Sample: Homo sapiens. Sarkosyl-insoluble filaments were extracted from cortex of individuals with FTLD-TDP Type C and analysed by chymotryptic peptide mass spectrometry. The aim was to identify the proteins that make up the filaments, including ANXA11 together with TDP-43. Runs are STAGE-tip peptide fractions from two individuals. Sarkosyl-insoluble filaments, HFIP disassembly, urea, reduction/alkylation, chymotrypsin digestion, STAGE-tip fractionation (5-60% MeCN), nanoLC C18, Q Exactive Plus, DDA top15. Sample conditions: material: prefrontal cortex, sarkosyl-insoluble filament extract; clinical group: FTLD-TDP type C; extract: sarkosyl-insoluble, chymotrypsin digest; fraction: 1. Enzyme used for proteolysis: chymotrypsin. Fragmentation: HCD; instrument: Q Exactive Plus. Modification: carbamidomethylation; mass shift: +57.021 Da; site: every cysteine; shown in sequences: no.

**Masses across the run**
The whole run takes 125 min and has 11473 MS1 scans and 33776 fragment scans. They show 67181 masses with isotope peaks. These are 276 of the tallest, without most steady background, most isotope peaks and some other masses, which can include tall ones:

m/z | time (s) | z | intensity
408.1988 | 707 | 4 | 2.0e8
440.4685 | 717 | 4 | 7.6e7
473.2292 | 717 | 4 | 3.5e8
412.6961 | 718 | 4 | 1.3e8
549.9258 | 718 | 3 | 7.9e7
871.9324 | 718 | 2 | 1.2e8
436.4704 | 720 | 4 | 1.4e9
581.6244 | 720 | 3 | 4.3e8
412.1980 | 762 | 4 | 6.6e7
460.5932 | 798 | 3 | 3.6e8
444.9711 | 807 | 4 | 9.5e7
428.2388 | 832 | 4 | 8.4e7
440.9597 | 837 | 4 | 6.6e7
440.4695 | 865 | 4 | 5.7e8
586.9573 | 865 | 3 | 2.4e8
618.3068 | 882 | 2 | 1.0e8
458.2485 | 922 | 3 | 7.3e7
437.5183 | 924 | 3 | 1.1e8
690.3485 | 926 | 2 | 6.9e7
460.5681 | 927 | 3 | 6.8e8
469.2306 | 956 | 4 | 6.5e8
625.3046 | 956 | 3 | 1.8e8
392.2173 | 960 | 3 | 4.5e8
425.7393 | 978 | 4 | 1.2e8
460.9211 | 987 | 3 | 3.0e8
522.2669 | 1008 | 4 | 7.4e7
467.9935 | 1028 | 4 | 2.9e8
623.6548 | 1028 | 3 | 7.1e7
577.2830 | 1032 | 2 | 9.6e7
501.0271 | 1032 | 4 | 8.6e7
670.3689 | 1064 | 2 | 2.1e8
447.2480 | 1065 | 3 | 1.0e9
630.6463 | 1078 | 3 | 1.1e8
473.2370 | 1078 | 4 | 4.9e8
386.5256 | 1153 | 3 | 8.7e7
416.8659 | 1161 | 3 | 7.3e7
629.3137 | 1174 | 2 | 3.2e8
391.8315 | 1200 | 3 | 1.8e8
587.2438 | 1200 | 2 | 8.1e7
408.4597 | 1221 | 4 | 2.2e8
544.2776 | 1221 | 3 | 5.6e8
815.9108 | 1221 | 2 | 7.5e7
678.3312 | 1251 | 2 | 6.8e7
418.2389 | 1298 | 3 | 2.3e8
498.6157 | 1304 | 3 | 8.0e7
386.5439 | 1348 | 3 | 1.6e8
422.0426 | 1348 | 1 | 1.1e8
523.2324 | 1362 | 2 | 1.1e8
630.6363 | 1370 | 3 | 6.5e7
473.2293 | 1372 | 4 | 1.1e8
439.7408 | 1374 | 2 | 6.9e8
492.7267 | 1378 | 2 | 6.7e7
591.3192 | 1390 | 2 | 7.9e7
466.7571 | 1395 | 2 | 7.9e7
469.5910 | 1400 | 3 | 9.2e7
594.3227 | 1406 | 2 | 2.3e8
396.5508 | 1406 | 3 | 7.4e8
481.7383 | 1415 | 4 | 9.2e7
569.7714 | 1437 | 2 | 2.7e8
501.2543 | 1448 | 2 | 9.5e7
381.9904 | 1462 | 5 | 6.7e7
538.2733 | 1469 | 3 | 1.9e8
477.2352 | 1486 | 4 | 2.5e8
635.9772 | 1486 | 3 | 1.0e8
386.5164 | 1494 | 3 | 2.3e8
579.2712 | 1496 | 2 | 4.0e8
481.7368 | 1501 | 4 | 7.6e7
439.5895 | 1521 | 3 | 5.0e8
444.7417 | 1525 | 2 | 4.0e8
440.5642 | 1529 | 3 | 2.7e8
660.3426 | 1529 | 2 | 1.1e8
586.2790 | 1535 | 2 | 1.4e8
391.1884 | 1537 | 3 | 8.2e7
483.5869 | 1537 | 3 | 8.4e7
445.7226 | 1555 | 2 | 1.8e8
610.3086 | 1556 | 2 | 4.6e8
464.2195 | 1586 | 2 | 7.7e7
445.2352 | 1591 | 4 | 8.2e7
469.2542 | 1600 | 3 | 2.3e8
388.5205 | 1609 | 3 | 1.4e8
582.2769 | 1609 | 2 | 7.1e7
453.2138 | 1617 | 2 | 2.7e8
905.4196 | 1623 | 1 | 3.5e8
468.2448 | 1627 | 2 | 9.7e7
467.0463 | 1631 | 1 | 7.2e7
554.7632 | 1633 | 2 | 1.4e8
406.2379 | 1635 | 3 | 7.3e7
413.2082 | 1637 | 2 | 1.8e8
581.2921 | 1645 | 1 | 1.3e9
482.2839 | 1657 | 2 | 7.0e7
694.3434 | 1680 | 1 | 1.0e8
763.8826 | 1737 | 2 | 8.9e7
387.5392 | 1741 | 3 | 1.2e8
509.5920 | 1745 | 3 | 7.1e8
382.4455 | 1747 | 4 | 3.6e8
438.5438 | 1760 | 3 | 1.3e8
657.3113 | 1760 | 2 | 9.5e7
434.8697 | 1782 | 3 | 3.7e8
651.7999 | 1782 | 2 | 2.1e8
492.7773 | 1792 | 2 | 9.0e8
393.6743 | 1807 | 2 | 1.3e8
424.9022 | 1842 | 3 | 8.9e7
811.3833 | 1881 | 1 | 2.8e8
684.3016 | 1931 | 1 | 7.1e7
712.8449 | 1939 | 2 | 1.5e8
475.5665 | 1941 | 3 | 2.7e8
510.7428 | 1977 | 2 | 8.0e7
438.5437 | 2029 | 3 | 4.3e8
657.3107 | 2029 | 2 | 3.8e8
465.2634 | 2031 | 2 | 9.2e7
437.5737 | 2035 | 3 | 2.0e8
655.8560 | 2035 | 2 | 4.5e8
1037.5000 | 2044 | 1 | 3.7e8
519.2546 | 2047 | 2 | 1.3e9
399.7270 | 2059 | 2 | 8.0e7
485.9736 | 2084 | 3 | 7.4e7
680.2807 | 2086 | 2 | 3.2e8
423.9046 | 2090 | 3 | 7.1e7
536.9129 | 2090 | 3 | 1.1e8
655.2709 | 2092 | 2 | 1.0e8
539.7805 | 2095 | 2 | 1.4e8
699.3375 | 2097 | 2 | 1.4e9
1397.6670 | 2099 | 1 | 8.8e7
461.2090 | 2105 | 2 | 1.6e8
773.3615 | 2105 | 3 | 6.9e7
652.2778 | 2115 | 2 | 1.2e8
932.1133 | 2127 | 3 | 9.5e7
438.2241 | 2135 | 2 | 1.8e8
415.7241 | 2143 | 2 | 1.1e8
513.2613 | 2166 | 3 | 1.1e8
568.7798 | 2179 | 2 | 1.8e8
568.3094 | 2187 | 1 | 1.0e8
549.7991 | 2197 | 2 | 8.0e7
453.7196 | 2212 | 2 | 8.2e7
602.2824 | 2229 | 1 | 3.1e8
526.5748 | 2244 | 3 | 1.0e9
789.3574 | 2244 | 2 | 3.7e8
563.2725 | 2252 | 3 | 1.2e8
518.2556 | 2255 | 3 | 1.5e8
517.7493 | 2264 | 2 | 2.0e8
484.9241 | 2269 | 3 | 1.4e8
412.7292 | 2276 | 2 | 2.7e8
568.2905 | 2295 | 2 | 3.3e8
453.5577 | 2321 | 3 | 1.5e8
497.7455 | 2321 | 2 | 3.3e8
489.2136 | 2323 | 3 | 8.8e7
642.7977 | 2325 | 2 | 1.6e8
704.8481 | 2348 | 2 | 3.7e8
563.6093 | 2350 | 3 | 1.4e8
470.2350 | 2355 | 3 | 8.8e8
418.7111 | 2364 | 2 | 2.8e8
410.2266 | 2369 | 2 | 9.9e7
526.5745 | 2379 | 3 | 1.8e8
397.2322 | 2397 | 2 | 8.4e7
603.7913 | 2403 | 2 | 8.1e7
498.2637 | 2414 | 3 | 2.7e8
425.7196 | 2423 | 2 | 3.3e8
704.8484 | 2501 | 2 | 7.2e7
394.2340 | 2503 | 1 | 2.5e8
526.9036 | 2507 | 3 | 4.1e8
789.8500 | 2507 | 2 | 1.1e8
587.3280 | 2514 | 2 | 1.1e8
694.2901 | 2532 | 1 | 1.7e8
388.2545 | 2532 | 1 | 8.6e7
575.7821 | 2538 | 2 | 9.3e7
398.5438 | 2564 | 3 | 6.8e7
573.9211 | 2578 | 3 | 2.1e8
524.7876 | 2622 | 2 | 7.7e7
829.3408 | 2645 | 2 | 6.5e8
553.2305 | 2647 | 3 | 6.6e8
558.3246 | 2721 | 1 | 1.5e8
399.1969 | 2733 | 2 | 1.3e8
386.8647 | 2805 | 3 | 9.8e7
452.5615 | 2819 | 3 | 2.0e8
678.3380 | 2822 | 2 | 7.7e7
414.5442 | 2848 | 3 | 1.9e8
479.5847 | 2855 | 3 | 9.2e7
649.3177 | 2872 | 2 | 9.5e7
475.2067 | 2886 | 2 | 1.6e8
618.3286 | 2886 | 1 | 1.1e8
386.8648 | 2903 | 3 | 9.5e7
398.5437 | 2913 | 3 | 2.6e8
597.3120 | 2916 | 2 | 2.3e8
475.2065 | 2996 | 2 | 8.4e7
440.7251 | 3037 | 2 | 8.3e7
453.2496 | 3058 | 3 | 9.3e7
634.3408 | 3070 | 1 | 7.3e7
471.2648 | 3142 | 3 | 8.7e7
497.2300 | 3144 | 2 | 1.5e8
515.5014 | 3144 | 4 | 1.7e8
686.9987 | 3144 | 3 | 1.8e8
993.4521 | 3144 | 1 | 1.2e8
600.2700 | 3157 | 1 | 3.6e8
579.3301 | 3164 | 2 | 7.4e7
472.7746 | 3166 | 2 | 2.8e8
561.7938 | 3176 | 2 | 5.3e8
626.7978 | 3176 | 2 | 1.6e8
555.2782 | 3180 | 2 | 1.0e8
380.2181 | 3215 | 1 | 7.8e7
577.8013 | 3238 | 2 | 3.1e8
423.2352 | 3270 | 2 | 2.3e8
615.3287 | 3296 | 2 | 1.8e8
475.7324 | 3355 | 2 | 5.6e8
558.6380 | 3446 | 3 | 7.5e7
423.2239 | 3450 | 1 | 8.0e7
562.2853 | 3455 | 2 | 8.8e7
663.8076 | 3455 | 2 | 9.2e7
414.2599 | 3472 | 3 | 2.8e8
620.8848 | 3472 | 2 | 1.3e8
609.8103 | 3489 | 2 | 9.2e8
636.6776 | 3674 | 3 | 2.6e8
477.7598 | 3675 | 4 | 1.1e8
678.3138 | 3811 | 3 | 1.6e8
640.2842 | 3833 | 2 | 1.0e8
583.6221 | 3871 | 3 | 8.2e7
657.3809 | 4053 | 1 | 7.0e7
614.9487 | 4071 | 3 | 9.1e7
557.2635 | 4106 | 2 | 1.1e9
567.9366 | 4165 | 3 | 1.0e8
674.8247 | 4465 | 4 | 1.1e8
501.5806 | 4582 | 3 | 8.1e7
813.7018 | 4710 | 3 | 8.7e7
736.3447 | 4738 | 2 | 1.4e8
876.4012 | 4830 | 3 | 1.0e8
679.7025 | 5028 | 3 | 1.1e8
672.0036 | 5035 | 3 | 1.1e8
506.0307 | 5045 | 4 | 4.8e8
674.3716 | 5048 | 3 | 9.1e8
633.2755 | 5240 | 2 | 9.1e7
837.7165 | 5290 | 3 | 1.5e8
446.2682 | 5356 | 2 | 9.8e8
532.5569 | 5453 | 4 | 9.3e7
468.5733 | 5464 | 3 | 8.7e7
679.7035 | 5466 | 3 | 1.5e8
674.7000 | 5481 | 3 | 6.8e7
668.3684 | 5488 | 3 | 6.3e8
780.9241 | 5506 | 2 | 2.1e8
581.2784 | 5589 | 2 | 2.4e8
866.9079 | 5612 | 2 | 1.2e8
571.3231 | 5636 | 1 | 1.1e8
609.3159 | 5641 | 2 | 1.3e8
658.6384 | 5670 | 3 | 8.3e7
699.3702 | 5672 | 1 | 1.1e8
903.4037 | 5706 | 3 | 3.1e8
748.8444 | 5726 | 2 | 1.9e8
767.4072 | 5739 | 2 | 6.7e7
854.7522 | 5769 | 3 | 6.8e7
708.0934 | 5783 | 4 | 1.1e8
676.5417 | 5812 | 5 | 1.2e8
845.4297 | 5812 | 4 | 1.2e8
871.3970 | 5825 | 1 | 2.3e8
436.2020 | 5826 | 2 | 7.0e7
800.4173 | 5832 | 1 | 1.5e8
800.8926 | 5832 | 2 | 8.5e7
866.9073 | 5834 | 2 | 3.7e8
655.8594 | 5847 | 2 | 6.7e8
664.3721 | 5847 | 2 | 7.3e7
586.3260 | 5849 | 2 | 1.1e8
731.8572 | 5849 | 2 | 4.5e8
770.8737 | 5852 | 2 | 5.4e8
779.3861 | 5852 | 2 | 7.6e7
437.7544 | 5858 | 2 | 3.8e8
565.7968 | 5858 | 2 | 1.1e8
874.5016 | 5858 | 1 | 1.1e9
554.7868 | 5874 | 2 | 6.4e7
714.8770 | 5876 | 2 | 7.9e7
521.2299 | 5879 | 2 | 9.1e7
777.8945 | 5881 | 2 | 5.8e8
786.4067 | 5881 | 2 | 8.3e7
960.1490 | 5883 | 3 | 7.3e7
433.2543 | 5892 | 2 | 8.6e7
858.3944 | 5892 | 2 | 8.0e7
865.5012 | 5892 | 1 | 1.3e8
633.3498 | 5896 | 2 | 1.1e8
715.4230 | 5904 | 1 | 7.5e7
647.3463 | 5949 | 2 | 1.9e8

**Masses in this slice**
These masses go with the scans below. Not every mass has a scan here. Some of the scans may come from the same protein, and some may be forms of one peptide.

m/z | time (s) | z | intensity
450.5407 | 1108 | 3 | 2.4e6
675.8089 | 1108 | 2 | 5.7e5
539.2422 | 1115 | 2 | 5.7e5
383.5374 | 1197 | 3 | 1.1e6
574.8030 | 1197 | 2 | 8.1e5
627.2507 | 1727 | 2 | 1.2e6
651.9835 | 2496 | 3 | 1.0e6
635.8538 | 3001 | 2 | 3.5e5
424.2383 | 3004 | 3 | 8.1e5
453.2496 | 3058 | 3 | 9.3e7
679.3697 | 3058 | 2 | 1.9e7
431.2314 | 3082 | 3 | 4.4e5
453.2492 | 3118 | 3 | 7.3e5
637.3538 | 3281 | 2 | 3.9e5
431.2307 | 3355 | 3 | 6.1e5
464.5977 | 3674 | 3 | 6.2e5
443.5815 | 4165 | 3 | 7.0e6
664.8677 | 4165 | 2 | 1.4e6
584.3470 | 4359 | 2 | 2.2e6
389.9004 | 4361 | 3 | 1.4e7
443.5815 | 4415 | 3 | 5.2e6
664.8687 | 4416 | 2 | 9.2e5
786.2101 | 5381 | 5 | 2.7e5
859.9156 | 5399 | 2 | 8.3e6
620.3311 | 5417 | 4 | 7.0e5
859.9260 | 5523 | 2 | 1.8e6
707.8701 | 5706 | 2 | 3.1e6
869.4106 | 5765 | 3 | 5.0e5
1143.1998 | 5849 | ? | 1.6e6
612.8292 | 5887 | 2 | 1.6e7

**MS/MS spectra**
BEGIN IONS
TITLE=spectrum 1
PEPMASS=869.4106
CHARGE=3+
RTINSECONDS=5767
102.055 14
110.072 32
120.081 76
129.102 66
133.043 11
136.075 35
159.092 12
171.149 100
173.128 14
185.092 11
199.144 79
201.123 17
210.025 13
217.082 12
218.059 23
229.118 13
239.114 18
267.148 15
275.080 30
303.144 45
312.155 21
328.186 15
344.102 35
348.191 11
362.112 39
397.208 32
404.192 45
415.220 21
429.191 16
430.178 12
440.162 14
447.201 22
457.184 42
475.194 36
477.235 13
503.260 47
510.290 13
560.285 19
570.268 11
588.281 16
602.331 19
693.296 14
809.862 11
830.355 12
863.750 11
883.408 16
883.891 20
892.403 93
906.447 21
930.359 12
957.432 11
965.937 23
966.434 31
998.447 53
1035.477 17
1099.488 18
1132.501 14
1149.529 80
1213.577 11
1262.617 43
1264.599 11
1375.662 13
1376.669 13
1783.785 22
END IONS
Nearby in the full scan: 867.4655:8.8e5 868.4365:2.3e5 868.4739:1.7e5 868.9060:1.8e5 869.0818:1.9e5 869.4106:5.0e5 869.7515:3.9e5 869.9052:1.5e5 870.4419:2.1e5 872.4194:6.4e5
Match: VVESIFFPSEGSNLTPAHHFQDF as its M+1 isotope
Confidence: very likely, 85%
Source protein: Phosphatidylinositol 4-phosphate 5-kinase type-1 gamma (PIP5K1C, O60331)
Annotation: immonium E at 102.055 | immonium H at 110.072 | immonium F at 120.081 | a2 at 171.149 | b2 at 199.144 | b3 at 328.186 | int. SIF at 348.191 | b4-H2O at 397.208 | b4 at 415.220 | int. ESIF at 477.235 | b5-H2O at 510.290 | y5 at 693.296 | y6 at 830.355 | y16-NH3++ at 883.891 | y16++ at 892.403 | y17-NH3++ at 957.432 | y17++ at 965.937 | y17++ isotope at 966.434 | y8 at 998.447 | y9 at 1099.488 | b13-H2O at 1375.662 | b13-H2O isotope at 1376.669 | y16 at 1783.785

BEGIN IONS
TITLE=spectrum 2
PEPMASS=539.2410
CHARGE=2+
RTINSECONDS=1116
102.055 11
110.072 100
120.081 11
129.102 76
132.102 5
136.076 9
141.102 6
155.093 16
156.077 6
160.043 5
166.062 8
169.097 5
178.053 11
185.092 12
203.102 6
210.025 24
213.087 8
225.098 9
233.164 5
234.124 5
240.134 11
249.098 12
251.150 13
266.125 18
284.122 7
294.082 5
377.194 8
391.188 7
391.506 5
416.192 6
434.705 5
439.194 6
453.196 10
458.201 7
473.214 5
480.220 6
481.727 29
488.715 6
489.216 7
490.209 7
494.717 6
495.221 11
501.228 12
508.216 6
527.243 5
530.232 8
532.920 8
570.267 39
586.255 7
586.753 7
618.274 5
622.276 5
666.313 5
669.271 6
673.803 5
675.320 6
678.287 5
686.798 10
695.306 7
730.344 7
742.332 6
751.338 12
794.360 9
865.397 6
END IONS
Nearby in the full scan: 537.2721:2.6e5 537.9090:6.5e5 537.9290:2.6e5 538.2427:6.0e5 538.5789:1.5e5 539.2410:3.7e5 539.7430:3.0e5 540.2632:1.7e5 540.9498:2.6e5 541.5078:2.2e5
Match: DPASHPGPHY
Confidence: near certain, 99%
Source protein: Hyaluronan and proteoglycan link protein 2 (HAPLN2, Q9GZV7)
Annotation: immonium H at 110.072 | immonium Y at 136.076 | a2 at 185.092 | b2 at 213.087 | b3 at 284.122 | y3 at 416.192 | y4 at 473.214 | a5 at 480.220 | y9++ at 481.727 | b5-H2O at 490.209 | b5 at 508.216 | parent-H2O++ at 530.232 | y5 at 570.267 | y7 at 794.360 | y8 at 865.397

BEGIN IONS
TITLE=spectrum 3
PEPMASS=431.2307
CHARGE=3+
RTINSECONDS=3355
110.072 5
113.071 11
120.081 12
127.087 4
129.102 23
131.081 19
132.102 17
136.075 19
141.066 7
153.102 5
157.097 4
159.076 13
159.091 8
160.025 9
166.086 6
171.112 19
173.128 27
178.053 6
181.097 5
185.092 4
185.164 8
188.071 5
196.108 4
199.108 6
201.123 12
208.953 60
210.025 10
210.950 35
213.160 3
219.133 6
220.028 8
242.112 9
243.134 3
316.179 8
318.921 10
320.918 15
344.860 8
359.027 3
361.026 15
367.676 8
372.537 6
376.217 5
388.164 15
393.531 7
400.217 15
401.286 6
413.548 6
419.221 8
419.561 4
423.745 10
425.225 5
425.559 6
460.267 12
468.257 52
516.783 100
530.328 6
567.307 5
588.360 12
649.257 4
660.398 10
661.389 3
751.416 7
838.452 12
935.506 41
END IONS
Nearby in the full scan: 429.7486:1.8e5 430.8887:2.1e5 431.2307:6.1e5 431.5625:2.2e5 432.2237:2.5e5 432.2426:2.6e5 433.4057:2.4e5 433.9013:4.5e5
Match: GTTPPSYKVRW
Confidence: near certain, 99%
Source protein: Hyaluronan and proteoglycan link protein 2 (HAPLN2, Q9GZV7)
Annotation: a2 at 131.081 | immonium Y at 136.075 | b2-H2O at 141.066 | int. PS-CO at 157.097 | b2 at 159.076 | immonium W at 159.091 | int. TP-CO at 171.112 | int. TP-H2O at 181.097 | int. PS at 185.092 | int. TP at 199.108 | b3-H2O at 242.112 | y8+++ at 344.860 | y5++ at 376.217 | parent-H2O+++ at 425.225 | parent-NH3+++ at 425.559 | y3 at 460.267 | y7++ at 468.257 | y8++ at 516.783 | y9++ at 567.307 | y4 at 588.360 | y5 at 751.416 | y6 at 838.452 | y7 at 935.506

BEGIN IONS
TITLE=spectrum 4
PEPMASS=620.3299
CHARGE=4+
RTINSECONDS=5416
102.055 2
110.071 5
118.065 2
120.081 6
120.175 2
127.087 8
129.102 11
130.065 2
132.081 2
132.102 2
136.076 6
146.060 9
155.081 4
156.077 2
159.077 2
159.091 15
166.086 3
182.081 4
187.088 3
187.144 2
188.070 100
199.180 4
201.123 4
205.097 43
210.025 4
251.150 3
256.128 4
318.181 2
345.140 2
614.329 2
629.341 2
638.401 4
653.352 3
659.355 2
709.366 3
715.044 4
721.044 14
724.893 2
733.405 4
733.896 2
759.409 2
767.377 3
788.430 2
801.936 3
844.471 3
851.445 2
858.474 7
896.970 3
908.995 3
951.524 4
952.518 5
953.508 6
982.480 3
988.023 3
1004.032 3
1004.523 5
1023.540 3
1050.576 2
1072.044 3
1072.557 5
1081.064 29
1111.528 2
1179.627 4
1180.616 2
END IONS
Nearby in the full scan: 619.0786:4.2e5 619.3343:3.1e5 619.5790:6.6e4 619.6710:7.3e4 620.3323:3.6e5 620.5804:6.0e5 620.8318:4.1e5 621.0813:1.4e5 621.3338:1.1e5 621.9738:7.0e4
Match: GPTLLRPSEVESKAHLTSAADIW
Confidence: near certain, 99%
Source protein: Active breakpoint cluster region-related protein (ABR, Q12979)
Annotation: immonium E at 102.055 | immonium H at 110.071 | a2 at 127.087 | b2 at 155.081 | int. SA at 159.077 | immonium W at 159.091 | y1-H2O at 187.088 | y1 at 205.097 | int. HL at 251.150 | b3 at 256.128 | y2 at 318.181 | int. SAAD at 345.140 | b6 at 638.401 | b21+++ at 721.044 | b14-NH3++ at 724.893 | b14++ at 733.405 | b15++ at 801.936 | b16++ at 858.474 | b17++ at 908.995 | b9 at 951.524 | b18++ at 952.518 | b19++ at 988.023 | b20++ at 1023.540 | b10 at 1050.576 | b21-H2O++ at 1072.044 | b21-NH3++ at 1072.557 | b21++ at 1081.064 | b11 at 1179.627

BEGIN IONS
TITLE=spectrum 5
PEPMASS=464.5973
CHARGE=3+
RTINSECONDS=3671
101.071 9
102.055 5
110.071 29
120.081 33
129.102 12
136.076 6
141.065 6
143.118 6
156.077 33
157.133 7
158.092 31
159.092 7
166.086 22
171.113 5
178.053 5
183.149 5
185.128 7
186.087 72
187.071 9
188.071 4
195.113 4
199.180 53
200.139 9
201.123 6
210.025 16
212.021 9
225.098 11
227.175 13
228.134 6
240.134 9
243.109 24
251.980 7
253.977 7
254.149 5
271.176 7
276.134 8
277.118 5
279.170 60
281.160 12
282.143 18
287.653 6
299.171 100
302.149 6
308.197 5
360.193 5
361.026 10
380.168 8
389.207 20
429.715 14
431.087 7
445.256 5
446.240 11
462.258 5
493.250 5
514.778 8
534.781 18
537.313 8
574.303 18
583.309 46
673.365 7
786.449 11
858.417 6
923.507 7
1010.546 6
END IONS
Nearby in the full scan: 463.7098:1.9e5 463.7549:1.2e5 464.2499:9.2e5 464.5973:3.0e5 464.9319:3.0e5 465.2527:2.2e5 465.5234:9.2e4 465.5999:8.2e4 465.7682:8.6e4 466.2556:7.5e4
Match: LLPPIHEVIHSH
Confidence: near certain, 99%
Source protein: Hyaluronan and proteoglycan link protein 2 (HAPLN2, Q9GZV7)
Annotation: immonium E at 102.055 | immonium H at 110.071 | y1 at 156.077 | a2 at 199.180 | y2-H2O at 225.098 | b2 at 227.175 | y2 at 243.109 | int. LPP at 308.197 | y3 at 380.168 | y10+++ at 389.207 | y7++ at 429.715 | int. PPIH at 445.256 | y4 at 493.250 | y9++ at 534.781 | y10++ at 583.309 | int. PPIHEV at 673.365 | y7 at 858.417

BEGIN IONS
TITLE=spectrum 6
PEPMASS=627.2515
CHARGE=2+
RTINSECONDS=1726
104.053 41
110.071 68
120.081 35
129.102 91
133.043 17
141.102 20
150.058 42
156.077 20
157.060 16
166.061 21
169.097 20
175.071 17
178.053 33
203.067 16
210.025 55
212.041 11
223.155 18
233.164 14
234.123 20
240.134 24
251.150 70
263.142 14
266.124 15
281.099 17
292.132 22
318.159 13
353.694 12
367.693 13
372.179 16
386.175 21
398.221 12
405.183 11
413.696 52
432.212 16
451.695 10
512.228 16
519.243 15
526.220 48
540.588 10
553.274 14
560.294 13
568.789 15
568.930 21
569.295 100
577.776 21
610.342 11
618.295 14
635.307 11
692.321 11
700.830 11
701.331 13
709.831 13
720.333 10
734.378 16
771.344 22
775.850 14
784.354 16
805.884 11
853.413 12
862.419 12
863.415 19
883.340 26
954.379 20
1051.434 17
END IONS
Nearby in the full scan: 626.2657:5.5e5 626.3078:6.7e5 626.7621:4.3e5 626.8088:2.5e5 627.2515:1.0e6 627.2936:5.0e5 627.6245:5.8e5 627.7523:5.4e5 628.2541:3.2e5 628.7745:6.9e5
Match: SDPAAKENCMM
Confidence: near certain, 99%
Source protein: Active breakpoint cluster region-related protein (ABR, Q12979)
Annotation: immonium M at 104.053 | immonium C(cam) at 133.043 | y1 at 150.058 | a2 at 175.071 | b2 at 203.067 | y2 at 281.099 | y9++ at 526.220 | y7 at 883.340 | y8 at 954.379 | y9 at 1051.434

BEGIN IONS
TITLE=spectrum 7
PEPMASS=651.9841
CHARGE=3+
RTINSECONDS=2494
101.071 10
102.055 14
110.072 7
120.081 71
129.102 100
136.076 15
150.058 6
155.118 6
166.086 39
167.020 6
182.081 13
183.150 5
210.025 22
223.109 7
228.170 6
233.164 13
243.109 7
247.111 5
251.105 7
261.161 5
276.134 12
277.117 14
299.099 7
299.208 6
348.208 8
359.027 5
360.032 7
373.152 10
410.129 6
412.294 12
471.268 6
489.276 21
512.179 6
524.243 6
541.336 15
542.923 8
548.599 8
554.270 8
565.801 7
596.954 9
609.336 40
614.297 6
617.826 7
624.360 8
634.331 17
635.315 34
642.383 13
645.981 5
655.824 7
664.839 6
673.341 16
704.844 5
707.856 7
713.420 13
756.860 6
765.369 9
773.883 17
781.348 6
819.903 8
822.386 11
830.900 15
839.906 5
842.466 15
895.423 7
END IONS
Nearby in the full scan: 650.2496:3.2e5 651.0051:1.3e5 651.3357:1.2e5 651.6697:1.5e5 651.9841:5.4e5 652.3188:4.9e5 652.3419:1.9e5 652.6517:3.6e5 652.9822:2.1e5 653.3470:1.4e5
Match: KVALETAEKCSQSNNQF
Confidence: near certain, 99%
Source protein: Active breakpoint cluster region-related protein (ABR, Q12979)
Annotation: immonium Q at 101.071 | immonium E at 102.055 | immonium F at 120.081 | y1 at 166.086 | b2 at 228.170 | y2-H2O at 276.134 | y2-NH3 at 277.117 | b3 at 299.208 | b7-H2O++ at 348.208 | b4 at 412.294 | b5 at 541.336 | b10++ at 565.801 | b6-H2O at 624.360 | b6 at 642.383 | parent-H2O+++ at 645.981 | b12-NH3++ at 664.839 | b12++ at 673.341 | b13-H2O++ at 707.856 | b7 at 713.420 | b14-NH3++ at 765.369 | b14++ at 773.883 | b15-NH3++ at 822.386 | b15++ at 830.900 | b8 at 842.466

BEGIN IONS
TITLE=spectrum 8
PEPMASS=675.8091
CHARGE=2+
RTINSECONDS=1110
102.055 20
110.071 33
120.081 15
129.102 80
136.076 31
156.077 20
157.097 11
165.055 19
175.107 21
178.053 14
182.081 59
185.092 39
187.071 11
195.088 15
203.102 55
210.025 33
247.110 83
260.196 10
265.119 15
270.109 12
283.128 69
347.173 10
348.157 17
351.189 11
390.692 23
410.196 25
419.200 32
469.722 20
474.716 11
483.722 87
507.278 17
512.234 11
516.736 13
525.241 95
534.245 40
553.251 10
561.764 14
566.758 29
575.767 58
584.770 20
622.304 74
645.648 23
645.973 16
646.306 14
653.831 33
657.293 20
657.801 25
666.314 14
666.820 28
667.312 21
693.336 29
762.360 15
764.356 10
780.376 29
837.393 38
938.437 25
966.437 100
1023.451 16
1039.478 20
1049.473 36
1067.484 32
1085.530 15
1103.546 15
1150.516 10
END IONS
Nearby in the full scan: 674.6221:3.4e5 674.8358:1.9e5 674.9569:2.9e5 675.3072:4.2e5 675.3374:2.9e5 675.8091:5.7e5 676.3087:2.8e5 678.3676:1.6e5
Match: GHRGVDASGETTY as its M+1 isotope
Confidence: near certain, 99%
Source protein: Phosphatidylinositol 4-phosphate 5-kinase type-1 gamma (PIP5K1C, O60331)
Annotation: immonium E at 102.055 | immonium H at 110.071 | int. GV-CO at 129.102 | immonium Y at 136.076 | int. GV at 157.097 | int. TT-CO at 175.107 | y1 at 182.081 | int. TT-H2O at 185.092 | int. DA at 187.071 | b2 at 195.088 | int. TT at 203.102 | y2-H2O at 265.119 | y2 at 283.128 | b7++ at 347.173 | b3 at 351.189 | b8++ at 390.692 | b9-H2O++ at 410.196 | b9++ at 419.200 | b10-H2O++ at 474.716 | b10++ at 483.722 | b5 at 507.278 | b11-H2O++ at 525.241 | b11++ at 534.245 | b12-H2O++ at 575.767 | b12++ at 584.770 | b6 at 622.304 | b7 at 693.336 | b8-H2O at 762.360 | b8 at 780.376 | b9 at 837.393 | a10 at 938.437 | b10 at 966.437 | b11-H2O at 1049.473 | b11 at 1067.484 | b12-H2O at 1150.516

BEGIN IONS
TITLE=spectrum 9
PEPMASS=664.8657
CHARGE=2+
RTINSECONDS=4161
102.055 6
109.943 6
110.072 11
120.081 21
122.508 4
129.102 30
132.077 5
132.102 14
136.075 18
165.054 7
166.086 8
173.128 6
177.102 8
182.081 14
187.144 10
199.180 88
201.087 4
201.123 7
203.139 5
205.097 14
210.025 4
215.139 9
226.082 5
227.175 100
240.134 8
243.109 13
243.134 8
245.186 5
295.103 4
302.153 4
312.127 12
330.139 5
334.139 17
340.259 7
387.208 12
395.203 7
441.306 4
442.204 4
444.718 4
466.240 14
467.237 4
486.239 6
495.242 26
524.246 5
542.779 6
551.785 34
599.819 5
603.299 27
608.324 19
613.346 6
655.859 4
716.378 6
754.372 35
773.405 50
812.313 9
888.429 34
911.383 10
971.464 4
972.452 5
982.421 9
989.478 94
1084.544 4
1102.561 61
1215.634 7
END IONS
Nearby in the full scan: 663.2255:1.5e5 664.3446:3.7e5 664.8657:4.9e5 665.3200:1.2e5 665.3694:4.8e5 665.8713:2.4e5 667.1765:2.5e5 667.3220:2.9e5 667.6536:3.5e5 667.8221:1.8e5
Match: ILITN(+0.98)GLHARGY
Confidence: very likely, 90%
Source protein: Hyaluronan and proteoglycan link protein 2 (HAPLN2, Q9GZV7)
Annotation: immonium H at 110.072 | immonium Y at 136.075 | y1 at 182.081 | int. IT-CO at 187.144 | a2 at 199.180 | int. IT at 215.139 | b2 at 227.175 | b3 at 340.259 | y7++ at 387.208 | y3 at 395.203 | b4 at 441.306 | y8++ at 444.718 | y4 at 466.240 | y9-H2O++ at 486.239 | y9++ at 495.242 | y10-H2O++ at 542.779 | y10++ at 551.785 | y11-NH3++ at 599.819 | y5 at 603.299 | y11++ at 608.324 | parent-H2O++ at 655.859 | y6 at 716.378 | y7 at 773.405 | y8 at 888.429 | y9-H2O at 971.464 | y9-NH3 at 972.452 | y9 at 989.478 | y10-H2O at 1084.544 | y10 at 1102.561

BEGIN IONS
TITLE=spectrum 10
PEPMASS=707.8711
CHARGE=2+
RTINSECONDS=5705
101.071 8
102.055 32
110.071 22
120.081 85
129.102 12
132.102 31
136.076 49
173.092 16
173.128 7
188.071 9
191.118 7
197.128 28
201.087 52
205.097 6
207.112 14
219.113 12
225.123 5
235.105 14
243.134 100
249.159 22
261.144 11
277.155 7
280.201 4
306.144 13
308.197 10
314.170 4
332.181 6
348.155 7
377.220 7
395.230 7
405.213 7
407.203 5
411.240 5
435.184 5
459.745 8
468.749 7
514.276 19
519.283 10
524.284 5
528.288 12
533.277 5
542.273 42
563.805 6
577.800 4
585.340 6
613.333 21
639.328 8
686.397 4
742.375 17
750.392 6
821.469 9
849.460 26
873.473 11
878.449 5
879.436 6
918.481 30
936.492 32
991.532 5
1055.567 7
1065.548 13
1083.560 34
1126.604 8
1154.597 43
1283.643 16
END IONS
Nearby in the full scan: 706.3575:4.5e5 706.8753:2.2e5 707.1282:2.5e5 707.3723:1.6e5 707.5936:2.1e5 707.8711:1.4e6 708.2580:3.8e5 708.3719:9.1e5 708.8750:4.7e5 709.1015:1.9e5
Match: YLQHPPISFAEL
Confidence: near certain, 99%
Source protein: Active breakpoint cluster region-related protein (ABR, Q12979)
Annotation: immonium Q at 101.071 | immonium E at 102.055 | immonium H at 110.071 | immonium F at 120.081 | y1 at 132.102 | immonium Y at 136.076 | int. AE-CO at 173.092 | int. FA-CO at 191.118 | int. AE at 201.087 | int. SF-CO at 207.112 | int. FA at 219.113 | int. SF at 235.105 | y2-H2O at 243.134 | a2 at 249.159 | y2 at 261.144 | b2 at 277.155 | int. SFA at 306.144 | int. PPI at 308.197 | y3-H2O at 314.170 | y3 at 332.181 | int. FAE at 348.155 | a3 at 377.220 | int. PPIS at 395.230 | b3 at 405.213 | int. SFAE at 435.184 | b8-H2O++ at 459.745 | b8++ at 468.749 | a4 at 514.276 | b9-H2O++ at 533.277 | b4 at 542.273 | b10++ at 577.800 | int. PPISFA at 613.333 | b5 at 639.328 | a7 at 821.469 | b7 at 849.460 | y8 at 873.473 | b8-H2O at 918.481 | b8 at 936.492 | a9 at 1055.567 | b9-H2O at 1065.548 | b9 at 1083.560 | a10 at 1126.604 | b10 at 1154.597 | b11 at 1283.643

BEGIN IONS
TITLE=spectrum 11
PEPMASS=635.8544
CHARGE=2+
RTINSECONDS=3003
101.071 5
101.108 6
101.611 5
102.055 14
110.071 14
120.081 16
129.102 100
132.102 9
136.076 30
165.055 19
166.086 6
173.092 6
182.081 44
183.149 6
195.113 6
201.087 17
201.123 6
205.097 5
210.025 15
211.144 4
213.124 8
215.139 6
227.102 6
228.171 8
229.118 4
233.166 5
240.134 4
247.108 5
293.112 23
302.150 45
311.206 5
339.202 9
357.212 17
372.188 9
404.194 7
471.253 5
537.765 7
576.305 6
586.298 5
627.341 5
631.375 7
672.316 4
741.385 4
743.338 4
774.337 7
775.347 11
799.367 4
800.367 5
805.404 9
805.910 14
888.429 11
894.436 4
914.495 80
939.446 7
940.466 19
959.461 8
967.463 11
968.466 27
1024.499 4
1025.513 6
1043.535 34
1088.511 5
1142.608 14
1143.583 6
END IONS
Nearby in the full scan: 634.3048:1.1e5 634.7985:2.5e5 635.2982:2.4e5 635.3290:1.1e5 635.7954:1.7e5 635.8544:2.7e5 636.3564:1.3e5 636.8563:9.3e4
Match: KVEPGELRETL
Confidence: near certain, 99%
Source protein: Hyaluronan and proteoglycan link protein 2 (HAPLN2, Q9GZV7)
Annotation: a1 at 101.108 | immonium E at 102.055 | y1 at 132.102 | b2-NH3 at 211.144 | y2-H2O at 215.139 | b2 at 228.171 | b3-H2O at 339.202 | b3 at 357.212 | parent-NH3++ at 627.341 | y5 at 631.375 | y8 at 914.495 | y9 at 1043.535 | y10 at 1142.608

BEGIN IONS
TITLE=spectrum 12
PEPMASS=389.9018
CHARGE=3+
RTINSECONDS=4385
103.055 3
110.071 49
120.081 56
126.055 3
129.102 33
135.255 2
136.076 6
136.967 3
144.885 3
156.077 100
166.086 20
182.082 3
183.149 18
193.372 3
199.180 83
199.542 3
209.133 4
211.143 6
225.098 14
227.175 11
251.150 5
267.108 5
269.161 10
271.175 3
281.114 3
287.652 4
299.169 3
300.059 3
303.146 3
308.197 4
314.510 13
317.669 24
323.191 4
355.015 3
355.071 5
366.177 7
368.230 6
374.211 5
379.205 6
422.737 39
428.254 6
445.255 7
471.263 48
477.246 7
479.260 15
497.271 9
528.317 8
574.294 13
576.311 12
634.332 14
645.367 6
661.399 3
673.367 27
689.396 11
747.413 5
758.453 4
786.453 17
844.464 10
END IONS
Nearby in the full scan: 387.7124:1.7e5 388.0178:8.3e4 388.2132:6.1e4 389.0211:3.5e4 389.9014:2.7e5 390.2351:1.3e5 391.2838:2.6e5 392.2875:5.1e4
Compared with scan 5, the neutral mass is about 224.09 Da lighter. The peaks in common include that scan's b2 and y1. Shifted by that mass, divided by the ion's charge: scan 5's y4 to 269.161 (y2 here), y7 to 634.332 (y5 here), y7++ to 317.669 (y5++ here), y9++ to 422.737 (y7++ here), y10++ to 471.263 (y8++ here).
Match: LLPPIHEVIH
Confidence: near certain, 99%
Source protein: Hyaluronan and proteoglycan link protein 2 (HAPLN2, Q9GZV7)
Annotation: immonium H at 110.071 | y1 at 156.077 | int. LP-CO at 183.149 | a2 at 199.180 | int. LP at 211.143 | b2 at 227.175 | y2-H2O at 251.150 | int. HE at 267.108 | y2 at 269.161 | int. LPP at 308.197 | y8+++ at 314.510 | y5++ at 317.669 | int. HEV at 366.177 | y3 at 368.230 | y6++ at 374.211 | y7++ at 422.737 | int. PPIH at 445.255 | y8++ at 471.263 | int. PIHE at 477.246 | y4-H2O at 479.260 | y4 at 497.271 | int. PPIHE at 574.294 | int. PIHEV at 576.311 | y5 at 634.332 | int. PPIHEV at 673.367 | int. PIHEVI at 689.396 | y6 at 747.413 | y7 at 844.464

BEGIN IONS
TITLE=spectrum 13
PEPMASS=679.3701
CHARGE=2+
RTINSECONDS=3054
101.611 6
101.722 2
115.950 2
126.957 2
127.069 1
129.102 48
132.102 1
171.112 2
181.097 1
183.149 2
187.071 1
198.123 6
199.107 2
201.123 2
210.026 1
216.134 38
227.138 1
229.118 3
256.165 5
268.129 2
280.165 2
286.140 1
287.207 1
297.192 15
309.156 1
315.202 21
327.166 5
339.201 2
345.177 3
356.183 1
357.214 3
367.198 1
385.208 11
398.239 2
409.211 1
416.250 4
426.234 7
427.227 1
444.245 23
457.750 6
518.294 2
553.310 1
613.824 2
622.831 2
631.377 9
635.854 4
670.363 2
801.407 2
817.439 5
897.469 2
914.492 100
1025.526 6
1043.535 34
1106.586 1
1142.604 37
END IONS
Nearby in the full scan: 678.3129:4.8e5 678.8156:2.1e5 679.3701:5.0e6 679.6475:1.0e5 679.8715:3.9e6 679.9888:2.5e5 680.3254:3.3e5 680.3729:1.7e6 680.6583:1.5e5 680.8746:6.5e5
Compared with scan 11, this peptide measures about 87.03 Da heavier. Recurring here: scan 11's y1, y5, y8, y9 and y10. Shifted by that mass: scan 11's b2 to 315.202 (b3 here), b3 to 444.245 (b4 here).
Match: SKVEPGELRETL
Confidence: near certain, 99%
Source protein: Hyaluronan and proteoglycan link protein 2 (HAPLN2, Q9GZV7)
Annotation: y1 at 132.102 | int. GE at 187.071 | b2-H2O at 198.123 | b2-NH3 at 199.107 | int. VE-CO at 201.123 | b2 at 216.134 | int. VE at 229.118 | a3 at 287.207 | b3-H2O at 297.192 | b3 at 315.202 | int. KVE-H2O at 339.201 | int. KVE at 357.214 | a4 at 416.250 | b4-H2O at 426.234 | b4 at 444.245 | y8++ at 457.750 | y4 at 518.294 | int. PGELR at 553.310 | b11++ at 613.824 | y5 at 631.377 | y11++ at 635.854 | parent-H2O++ at 670.363 | y7 at 817.439 | y8-NH3 at 897.469 | y8 at 914.492 | y9-H2O at 1025.526 | y9 at 1043.535 | y10 at 1142.604

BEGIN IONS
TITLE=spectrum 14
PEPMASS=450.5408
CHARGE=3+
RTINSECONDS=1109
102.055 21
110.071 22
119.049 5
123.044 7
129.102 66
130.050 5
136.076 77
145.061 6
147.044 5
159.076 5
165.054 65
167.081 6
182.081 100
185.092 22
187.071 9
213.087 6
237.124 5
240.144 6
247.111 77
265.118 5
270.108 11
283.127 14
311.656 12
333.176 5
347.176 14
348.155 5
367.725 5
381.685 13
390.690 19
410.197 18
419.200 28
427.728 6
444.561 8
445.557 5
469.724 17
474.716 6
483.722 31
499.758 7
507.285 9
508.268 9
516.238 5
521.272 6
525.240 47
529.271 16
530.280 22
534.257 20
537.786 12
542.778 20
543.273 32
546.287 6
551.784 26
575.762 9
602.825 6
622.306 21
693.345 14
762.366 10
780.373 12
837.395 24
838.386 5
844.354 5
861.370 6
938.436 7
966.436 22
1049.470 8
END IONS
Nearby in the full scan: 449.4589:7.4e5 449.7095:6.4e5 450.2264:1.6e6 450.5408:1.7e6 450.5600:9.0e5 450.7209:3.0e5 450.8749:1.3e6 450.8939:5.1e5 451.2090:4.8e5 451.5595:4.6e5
Match: GHRGVDASGETTY
Confidence: near certain, 99%
Source protein: Phosphatidylinositol 4-phosphate 5-kinase type-1 gamma (PIP5K1C, O60331)
Annotation: immonium E at 102.055 | immonium H at 110.071 | immonium Y at 136.076 | int. SG at 145.061 | int. AS at 159.076 | y1 at 182.081 | int. DA at 187.071 | y2-H2O at 265.118 | y2 at 283.127 | b6++ at 311.656 | b3-H2O at 333.176 | b7++ at 347.176 | b8-H2O++ at 381.685 | b8++ at 390.690 | b9-H2O++ at 410.197 | b9++ at 419.200 | b10-H2O++ at 474.716 | b10++ at 483.722 | b11-H2O++ at 525.240 | b12-H2O++ at 575.762 | b6 at 622.306 | b7 at 693.345 | b8-H2O at 762.366 | b8 at 780.373 | b9 at 837.395 | a10 at 938.436 | b10 at 966.436 | b11-H2O at 1049.470

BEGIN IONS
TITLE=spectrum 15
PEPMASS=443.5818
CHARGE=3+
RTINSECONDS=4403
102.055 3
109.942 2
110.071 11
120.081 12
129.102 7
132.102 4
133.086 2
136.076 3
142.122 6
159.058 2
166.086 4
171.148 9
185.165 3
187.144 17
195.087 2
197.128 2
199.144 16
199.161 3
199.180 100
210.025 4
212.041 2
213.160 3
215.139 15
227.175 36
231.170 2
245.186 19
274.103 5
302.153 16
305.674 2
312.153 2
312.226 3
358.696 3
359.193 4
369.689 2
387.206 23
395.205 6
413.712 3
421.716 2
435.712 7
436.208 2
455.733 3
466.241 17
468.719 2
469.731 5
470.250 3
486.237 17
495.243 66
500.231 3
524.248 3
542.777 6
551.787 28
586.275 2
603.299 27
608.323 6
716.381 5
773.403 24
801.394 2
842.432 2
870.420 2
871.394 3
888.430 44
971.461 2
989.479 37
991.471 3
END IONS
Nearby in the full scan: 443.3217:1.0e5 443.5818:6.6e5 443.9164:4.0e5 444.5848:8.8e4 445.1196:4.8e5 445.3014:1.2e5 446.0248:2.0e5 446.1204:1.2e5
Same neutral mass as scan 9, at another charge, but 4 min later. Shared peaks include that scan's y6, y7, y7++, y8, y9, y9++, y10++ and y11++.
Match: ILITN(+0.98)GLHARGY
Confidence: near certain, 99%
Source protein: Hyaluronan and proteoglycan link protein 2 (HAPLN2, Q9GZV7)
Annotation: immonium H at 110.071 | immonium Y at 136.076 | int. IT-CO at 187.144 | int. IT-H2O at 197.128 | a2 at 199.180 | int. IT at 215.139 | b2 at 227.175 | int. TN(+0.98)G at 274.103 | y5++ at 302.153 | y6++ at 358.696 | y7++ at 387.206 | y3 at 395.205 | y8-NH3++ at 436.208 | y4 at 466.241 | y9-H2O++ at 486.237 | y9++ at 495.243 | y10-H2O++ at 542.777 | y10++ at 551.787 | y5-NH3 at 586.275 | y5 at 603.299 | y11++ at 608.323 | y6 at 716.381 | y7 at 773.403 | y8 at 888.430 | y9-H2O at 971.461 | y9 at 989.479

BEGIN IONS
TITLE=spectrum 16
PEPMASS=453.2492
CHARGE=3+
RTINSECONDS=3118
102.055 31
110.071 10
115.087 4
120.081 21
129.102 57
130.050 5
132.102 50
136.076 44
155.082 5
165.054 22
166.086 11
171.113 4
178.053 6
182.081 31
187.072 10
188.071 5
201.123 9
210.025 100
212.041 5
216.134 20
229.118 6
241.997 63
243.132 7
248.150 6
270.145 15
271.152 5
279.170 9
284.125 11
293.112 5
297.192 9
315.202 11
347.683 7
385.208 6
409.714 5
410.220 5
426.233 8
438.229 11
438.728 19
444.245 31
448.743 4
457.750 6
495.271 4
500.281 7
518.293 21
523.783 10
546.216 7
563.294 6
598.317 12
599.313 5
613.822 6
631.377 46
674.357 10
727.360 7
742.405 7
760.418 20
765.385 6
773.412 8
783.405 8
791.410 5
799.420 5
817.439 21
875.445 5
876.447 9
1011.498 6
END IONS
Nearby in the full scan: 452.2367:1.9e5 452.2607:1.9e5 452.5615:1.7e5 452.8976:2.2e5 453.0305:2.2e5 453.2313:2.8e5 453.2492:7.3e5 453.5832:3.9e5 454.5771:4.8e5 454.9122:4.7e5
The same neutral mass as scan 13, at another charge. Shared peaks include that scan's b3, b4, b11++, y1, y4, y5, y7 and y8++.
Match: SKVEPGELRETL
Confidence: near certain, 99%
Source protein: Hyaluronan and proteoglycan link protein 2 (HAPLN2, Q9GZV7)
Annotation: immonium E at 102.055 | y1 at 132.102 | b2 at 216.134 | b5++ at 271.152 | int. EPG at 284.125 | b3-H2O at 297.192 | b3 at 315.202 | b4-H2O at 426.233 | b4 at 444.245 | y8-H2O++ at 448.743 | y8++ at 457.750 | y4-H2O at 500.281 | y4 at 518.293 | b10++ at 563.294 | b6 at 598.317 | b11++ at 613.822 | y5 at 631.377 | b7 at 727.360 | y6-H2O at 742.405 | y6 at 760.418 | y7 at 817.439

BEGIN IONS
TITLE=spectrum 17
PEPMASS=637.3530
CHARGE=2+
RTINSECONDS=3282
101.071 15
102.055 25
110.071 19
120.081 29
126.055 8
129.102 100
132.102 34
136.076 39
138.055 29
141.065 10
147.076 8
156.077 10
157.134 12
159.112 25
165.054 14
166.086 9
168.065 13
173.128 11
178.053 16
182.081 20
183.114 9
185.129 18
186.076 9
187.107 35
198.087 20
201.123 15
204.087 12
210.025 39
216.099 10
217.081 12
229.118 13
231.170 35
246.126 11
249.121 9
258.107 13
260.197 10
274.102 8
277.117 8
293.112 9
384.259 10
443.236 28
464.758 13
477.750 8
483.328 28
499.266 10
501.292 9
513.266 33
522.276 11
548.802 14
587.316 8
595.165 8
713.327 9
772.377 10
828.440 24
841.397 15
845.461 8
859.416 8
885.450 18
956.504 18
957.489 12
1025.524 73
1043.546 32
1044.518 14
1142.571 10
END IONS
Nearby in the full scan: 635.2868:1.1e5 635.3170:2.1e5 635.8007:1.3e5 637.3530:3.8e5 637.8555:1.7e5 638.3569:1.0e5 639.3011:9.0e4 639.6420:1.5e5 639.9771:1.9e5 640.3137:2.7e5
Match: IAKAVSEEGASVL
Confidence: near certain, 99%
Source protein: Phosphatidylinositol-3-phosphate phosphatase MTMR7 (MTMR7, Q9Y216)
Annotation: immonium E at 102.055 | y1 at 132.102 | a2 at 157.134 | b2 at 185.129 | int. GAS-H2O at 198.087 | int. GAS at 216.099 | y2 at 231.170 | int. EGA at 258.107 | b4 at 384.259 | b9++ at 443.236 | b5 at 483.328 | b11-H2O++ at 513.266 | b11++ at 522.276 | b8 at 828.440 | b10 at 956.504 | b11-H2O at 1025.524 | b11 at 1043.546

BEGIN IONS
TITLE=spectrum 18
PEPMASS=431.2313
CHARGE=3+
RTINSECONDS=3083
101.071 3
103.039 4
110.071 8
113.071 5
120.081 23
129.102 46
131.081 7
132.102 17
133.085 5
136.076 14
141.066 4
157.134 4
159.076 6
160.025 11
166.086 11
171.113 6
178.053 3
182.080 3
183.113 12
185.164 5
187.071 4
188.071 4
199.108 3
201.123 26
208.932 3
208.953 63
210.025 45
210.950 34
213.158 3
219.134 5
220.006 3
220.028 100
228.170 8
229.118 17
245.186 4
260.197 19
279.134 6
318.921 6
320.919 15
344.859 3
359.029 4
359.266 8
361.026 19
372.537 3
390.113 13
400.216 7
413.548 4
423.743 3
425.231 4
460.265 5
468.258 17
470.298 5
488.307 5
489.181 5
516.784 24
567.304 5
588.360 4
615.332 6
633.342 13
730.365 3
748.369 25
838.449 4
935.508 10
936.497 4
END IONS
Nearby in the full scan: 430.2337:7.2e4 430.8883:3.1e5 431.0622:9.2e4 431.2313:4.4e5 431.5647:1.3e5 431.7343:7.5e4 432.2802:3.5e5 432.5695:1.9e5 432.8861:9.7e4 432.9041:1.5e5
The same precursor as scan 3, but 5 min earlier. Recurring here: scan 3's y3, y4, y6, y7, y7++, y8++, y8+++ and y9++.
Match: GTTPPSYKVRW
Confidence: very likely, 90%
Source protein: Hyaluronan and proteoglycan link protein 2 (HAPLN2, Q9GZV7)
Annotation: a2 at 131.081 | immonium Y at 136.076 | b2-H2O at 141.066 | b2 at 159.076 | y8+++ at 344.859 | parent-H2O+++ at 425.231 | y3 at 460.265 | y7++ at 468.258 | y8++ at 516.784 | y9++ at 567.304 | y4 at 588.360 | y6 at 838.449 | y7 at 935.508

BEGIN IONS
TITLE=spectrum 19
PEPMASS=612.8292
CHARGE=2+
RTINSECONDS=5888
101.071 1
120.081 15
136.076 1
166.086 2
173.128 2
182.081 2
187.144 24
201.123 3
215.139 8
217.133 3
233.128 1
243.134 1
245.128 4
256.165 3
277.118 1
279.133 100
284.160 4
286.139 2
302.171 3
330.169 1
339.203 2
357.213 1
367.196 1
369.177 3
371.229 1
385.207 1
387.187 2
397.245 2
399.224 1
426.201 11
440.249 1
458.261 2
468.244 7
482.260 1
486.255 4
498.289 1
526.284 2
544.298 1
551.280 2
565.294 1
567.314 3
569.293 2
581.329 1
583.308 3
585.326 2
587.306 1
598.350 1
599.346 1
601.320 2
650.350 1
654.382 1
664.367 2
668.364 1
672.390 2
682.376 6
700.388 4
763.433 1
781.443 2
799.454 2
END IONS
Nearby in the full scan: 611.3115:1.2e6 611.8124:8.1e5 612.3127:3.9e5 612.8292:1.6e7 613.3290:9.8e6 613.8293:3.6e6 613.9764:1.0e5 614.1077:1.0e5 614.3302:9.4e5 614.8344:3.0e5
Match: TLSLEGVVFPY
Confidence: near certain, 99%
Source protein: Hyaluronan and proteoglycan link protein 2 (HAPLN2, Q9GZV7)
Annotation: immonium F at 120.081 | immonium Y at 136.076 | int. LS-CO at 173.128 | y1 at 182.081 | a2 at 187.144 | int. LS at 201.123 | b2 at 215.139 | int. FP-CO at 217.133 | int. LE at 243.134 | int. FP at 245.128 | int. GVV at 256.165 | y2 at 279.133 | b3-H2O at 284.160 | int. EGV at 286.139 | b3 at 302.171 | int. EGVV at 385.207 | int. SLEG at 387.187 | b4-H2O at 397.245 | int. LEGV at 399.224 | y3 at 426.201 | b5-H2O at 526.284 | b5 at 544.298 | b6-H2O at 583.308 | b6 at 601.320 | a7 at 672.390 | b7-H2O at 682.376 | b7 at 700.388 | b8-H2O at 781.443 | b8 at 799.454

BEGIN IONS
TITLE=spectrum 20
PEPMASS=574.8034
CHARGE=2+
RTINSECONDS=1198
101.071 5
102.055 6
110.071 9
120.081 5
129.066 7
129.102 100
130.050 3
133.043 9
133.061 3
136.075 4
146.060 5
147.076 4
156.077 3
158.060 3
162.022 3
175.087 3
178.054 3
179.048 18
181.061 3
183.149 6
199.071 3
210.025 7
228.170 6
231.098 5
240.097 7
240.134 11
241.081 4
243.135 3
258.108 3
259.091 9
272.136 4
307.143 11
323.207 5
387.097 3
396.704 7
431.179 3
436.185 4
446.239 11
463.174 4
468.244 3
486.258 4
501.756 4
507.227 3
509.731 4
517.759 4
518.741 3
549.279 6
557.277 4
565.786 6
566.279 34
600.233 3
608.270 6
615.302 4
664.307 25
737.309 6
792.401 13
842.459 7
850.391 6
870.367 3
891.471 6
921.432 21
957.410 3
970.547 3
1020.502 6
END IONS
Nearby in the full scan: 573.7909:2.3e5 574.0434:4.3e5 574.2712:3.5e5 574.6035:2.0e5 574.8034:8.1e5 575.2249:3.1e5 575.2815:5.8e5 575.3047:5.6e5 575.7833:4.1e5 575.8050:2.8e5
Match: KVALETAEKC
Confidence: near certain, 99%
Source protein: Active breakpoint cluster region-related protein (ABR, Q12979)
Annotation: immonium E at 102.055 | immonium C(cam) at 133.043 | y1 at 179.048 | b2 at 228.170 | y2 at 307.143 | int. ETAE at 431.179 | y3 at 436.185 | y4 at 507.227 | y5 at 608.270 | y6 at 737.309 | b8 at 842.459 | y7 at 850.391 | y8 at 921.432 | b9 at 970.547 | y9 at 1020.502

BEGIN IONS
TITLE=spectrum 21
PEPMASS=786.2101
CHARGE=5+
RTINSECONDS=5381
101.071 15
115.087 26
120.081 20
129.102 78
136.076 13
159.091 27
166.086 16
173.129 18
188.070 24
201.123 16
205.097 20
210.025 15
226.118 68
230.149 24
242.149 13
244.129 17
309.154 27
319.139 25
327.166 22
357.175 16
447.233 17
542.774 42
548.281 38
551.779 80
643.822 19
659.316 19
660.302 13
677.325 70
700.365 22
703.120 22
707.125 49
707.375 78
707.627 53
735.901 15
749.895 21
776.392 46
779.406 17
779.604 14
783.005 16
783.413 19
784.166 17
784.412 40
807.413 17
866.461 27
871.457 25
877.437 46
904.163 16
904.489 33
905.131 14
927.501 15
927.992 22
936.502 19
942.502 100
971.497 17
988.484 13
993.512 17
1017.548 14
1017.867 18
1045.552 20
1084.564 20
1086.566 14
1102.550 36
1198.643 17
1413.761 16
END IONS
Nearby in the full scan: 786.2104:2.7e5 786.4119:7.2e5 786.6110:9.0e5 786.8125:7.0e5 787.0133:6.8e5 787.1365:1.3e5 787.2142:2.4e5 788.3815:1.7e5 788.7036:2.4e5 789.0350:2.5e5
Match: DKTKVNKDNNEIVDKIMGKGQIQLDPQTVETKNW
Confidence: near certain, 98%
Source protein: Active breakpoint cluster region-related protein (ABR, Q12979)
Annotation: immonium Q at 101.071 | immonium W at 159.091 | int. TV-CO at 173.129 | int. TV at 201.123 | y1 at 205.097 | b2-H2O at 226.118 | int. KT at 230.149 | int. QI at 242.149 | b2 at 244.129 | y2 at 319.139 | b3-H2O at 327.166 | int. NEI at 357.175 | y3 at 447.233 | y9-H2O++ at 542.774 | y4 at 548.281 | y9++ at 551.779 | b11++ at 643.822 | y5-H2O at 659.316 | y5-NH3 at 660.302 | y5 at 677.325 | b12++ at 700.365 | b13++ at 749.895 | y6 at 776.392 | b14++ at 807.413 | b23+++ at 866.461 | b15++ at 871.457 | y7 at 877.437 | b24+++ at 904.163 | b16++ at 927.992 | b25+++ at 942.502 | y17++ at 971.497 | y8-NH3 at 988.484 | b17++ at 993.512 | b27+++ at 1017.548 | y9 at 1102.550

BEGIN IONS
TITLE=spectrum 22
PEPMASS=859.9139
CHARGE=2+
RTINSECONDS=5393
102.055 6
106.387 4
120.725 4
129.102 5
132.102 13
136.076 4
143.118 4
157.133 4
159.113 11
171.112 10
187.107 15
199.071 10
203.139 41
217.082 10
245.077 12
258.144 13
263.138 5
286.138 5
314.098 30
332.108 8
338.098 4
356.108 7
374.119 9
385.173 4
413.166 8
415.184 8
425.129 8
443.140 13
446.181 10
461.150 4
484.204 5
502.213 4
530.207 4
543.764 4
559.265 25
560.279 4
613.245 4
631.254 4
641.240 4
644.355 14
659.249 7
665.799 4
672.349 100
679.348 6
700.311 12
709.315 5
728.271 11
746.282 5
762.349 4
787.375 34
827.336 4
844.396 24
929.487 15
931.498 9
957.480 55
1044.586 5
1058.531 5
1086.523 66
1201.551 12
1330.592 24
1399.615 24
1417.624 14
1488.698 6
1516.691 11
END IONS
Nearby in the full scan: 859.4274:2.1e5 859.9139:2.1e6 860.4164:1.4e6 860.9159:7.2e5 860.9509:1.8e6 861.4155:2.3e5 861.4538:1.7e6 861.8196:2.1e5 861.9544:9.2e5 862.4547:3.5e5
Match: RCELIN(+0.98)GIEDESVAL
Confidence: near certain, 99%
Source protein: Hyaluronan and proteoglycan link protein 2 (HAPLN2, Q9GZV7)
Annotation: immonium E at 102.055 | y1 at 132.102 | int. GI-CO at 143.118 | int. SV-CO at 159.113 | int. GI at 171.112 | int. SV at 187.107 | int. ES-H2O at 199.071 | y2 at 203.139 | int. ES at 217.082 | int. ED at 245.077 | int. SVA at 258.144 | int. IN(+0.98)G at 286.138 | int. DES-H2O at 314.098 | int. DES at 332.108 | int. EDE-H2O at 356.108 | int. EDE at 374.119 | int. N(+0.98)GIE at 415.184 | b3 at 446.181 | int. EDES at 461.150 | b9++ at 543.764 | b4 at 559.265 | a5 at 644.355 | b11++ at 665.799 | b5 at 672.349 | b12-H2O++ at 700.311 | b12++ at 709.315 | y7 at 762.349 | b6 at 787.375 | b7 at 844.396 | a8 at 929.487 | b8 at 957.480 | a9 at 1058.531 | b9 at 1086.523 | b10 at 1201.551 | b11 at 1330.592 | b12-H2O at 1399.615 | b12 at 1417.624 | a13 at 1488.698 | b13 at 1516.691

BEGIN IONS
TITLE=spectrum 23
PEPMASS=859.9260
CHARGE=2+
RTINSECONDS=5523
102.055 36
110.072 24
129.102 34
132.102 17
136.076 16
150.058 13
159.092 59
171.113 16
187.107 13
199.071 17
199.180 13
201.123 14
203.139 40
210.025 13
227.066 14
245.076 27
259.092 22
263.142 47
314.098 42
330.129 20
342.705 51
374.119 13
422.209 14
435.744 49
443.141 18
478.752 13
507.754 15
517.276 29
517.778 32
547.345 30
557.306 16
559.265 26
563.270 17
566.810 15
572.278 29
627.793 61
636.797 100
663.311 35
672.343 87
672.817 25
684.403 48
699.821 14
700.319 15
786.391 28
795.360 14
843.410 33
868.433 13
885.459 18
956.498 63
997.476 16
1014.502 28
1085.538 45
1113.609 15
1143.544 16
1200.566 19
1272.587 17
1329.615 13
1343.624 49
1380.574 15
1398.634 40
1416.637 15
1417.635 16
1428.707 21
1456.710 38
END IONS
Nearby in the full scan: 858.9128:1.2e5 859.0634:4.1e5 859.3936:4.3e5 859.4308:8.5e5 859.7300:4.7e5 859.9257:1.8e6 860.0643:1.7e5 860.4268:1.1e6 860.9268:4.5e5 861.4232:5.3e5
Match: RCELINGIEDESVAL as its M+1 isotope
Confidence: near certain, 99%
Source protein: Hyaluronan and proteoglycan link protein 2 (HAPLN2, Q9GZV7)
Annotation: immonium E at 102.055 | y1 at 132.102 | y2 at 203.139 | int. EDE at 374.119 | b7++ at 422.209 | b8++ at 478.752 | b4 at 559.265 | b5 at 672.343 | b12-H2O++ at 699.821 | b12-H2O++ isotope at 700.319 | b6 at 786.391 | b7 at 843.410 | b8 at 956.498 | b9 at 1085.538 | b10 at 1200.566 | b11 at 1329.615 | b12-H2O at 1398.634 | b12 at 1416.637 | b12 isotope at 1417.635

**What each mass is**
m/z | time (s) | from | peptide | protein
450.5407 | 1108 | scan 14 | GHRGVDASGETTY | PIP5K1C
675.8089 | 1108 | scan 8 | GHRGVDASGETTY as its M+1 isotope | PIP5K1C
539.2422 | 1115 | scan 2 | DPASHPGPHY | HAPLN2
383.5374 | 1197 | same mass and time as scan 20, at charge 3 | KVALETAEKC | ABR
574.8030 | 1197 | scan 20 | KVALETAEKC | ABR
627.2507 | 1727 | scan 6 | SDPAAKENCMM | ABR
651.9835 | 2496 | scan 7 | KVALETAEKCSQSNNQF | ABR
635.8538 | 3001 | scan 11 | KVEPGELRETL | HAPLN2
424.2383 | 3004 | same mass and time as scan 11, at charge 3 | KVEPGELRETL | HAPLN2
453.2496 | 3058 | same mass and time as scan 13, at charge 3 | SKVEPGELRETL | HAPLN2
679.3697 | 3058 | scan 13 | SKVEPGELRETL | HAPLN2
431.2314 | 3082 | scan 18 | GTTPPSYKVRW | HAPLN2
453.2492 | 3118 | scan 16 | SKVEPGELRETL | HAPLN2
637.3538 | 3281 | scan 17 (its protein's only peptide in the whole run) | IAKAVSEEGASVL | MTMR7 (rests on one peptide)
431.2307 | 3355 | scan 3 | GTTPPSYKVRW | HAPLN2
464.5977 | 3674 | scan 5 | LLPPIHEVIHSH | HAPLN2
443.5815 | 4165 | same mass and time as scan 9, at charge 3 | ILITN(+0.98)GLHARGY | HAPLN2
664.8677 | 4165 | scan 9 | ILITN(+0.98)GLHARGY | HAPLN2
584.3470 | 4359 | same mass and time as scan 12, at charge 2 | LLPPIHEVIH | HAPLN2
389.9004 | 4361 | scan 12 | LLPPIHEVIH | HAPLN2
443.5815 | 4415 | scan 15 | ILITN(+0.98)GLHARGY | HAPLN2
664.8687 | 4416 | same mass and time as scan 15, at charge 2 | ILITN(+0.98)GLHARGY | HAPLN2
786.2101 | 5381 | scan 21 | DKTKVNKDNNEIVDKIMGKGQIQLDPQTVETKNW | ABR
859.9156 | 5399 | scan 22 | RCELIN(+0.98)GIEDESVAL | HAPLN2
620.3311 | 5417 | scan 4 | GPTLLRPSEVESKAHLTSAADIW | ABR
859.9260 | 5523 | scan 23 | RCELINGIEDESVAL as its M+1 isotope | HAPLN2
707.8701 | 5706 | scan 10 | YLQHPPISFAEL | ABR
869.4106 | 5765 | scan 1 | VVESIFFPSEGSNLTPAHHFQDF as its M+1 isotope | PIP5K1C
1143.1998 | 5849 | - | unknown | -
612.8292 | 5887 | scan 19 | TLSLEGVVFPY | HAPLN2

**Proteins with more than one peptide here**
- Scans 1, 8 and 14: 2 peptides of Phosphatidylinositol 4-phosphate 5-kinase type-1 gamma (PIP5K1C, O60331). These scans cover residues 59-71 and 109-131 of its 668 residues.
- Scans 2, 3, 5, 9, 11, 12, 13, 15, 16, 18, 19, 22 and 23: 9 peptides of Hyaluronan and proteoglycan link protein 2 (HAPLN2, Q9GZV7). These scans cover residues 27-48, 60-94 and 127-152 of its 340 residues.
- Scans 4, 6, 7, 10, 20 and 21: 6 peptides of Active breakpoint cluster region-related protein (ABR, Q12979). These scans cover residues 192-208, 575-608, 748-758, 801-823 and 837-848 of its 859 residues.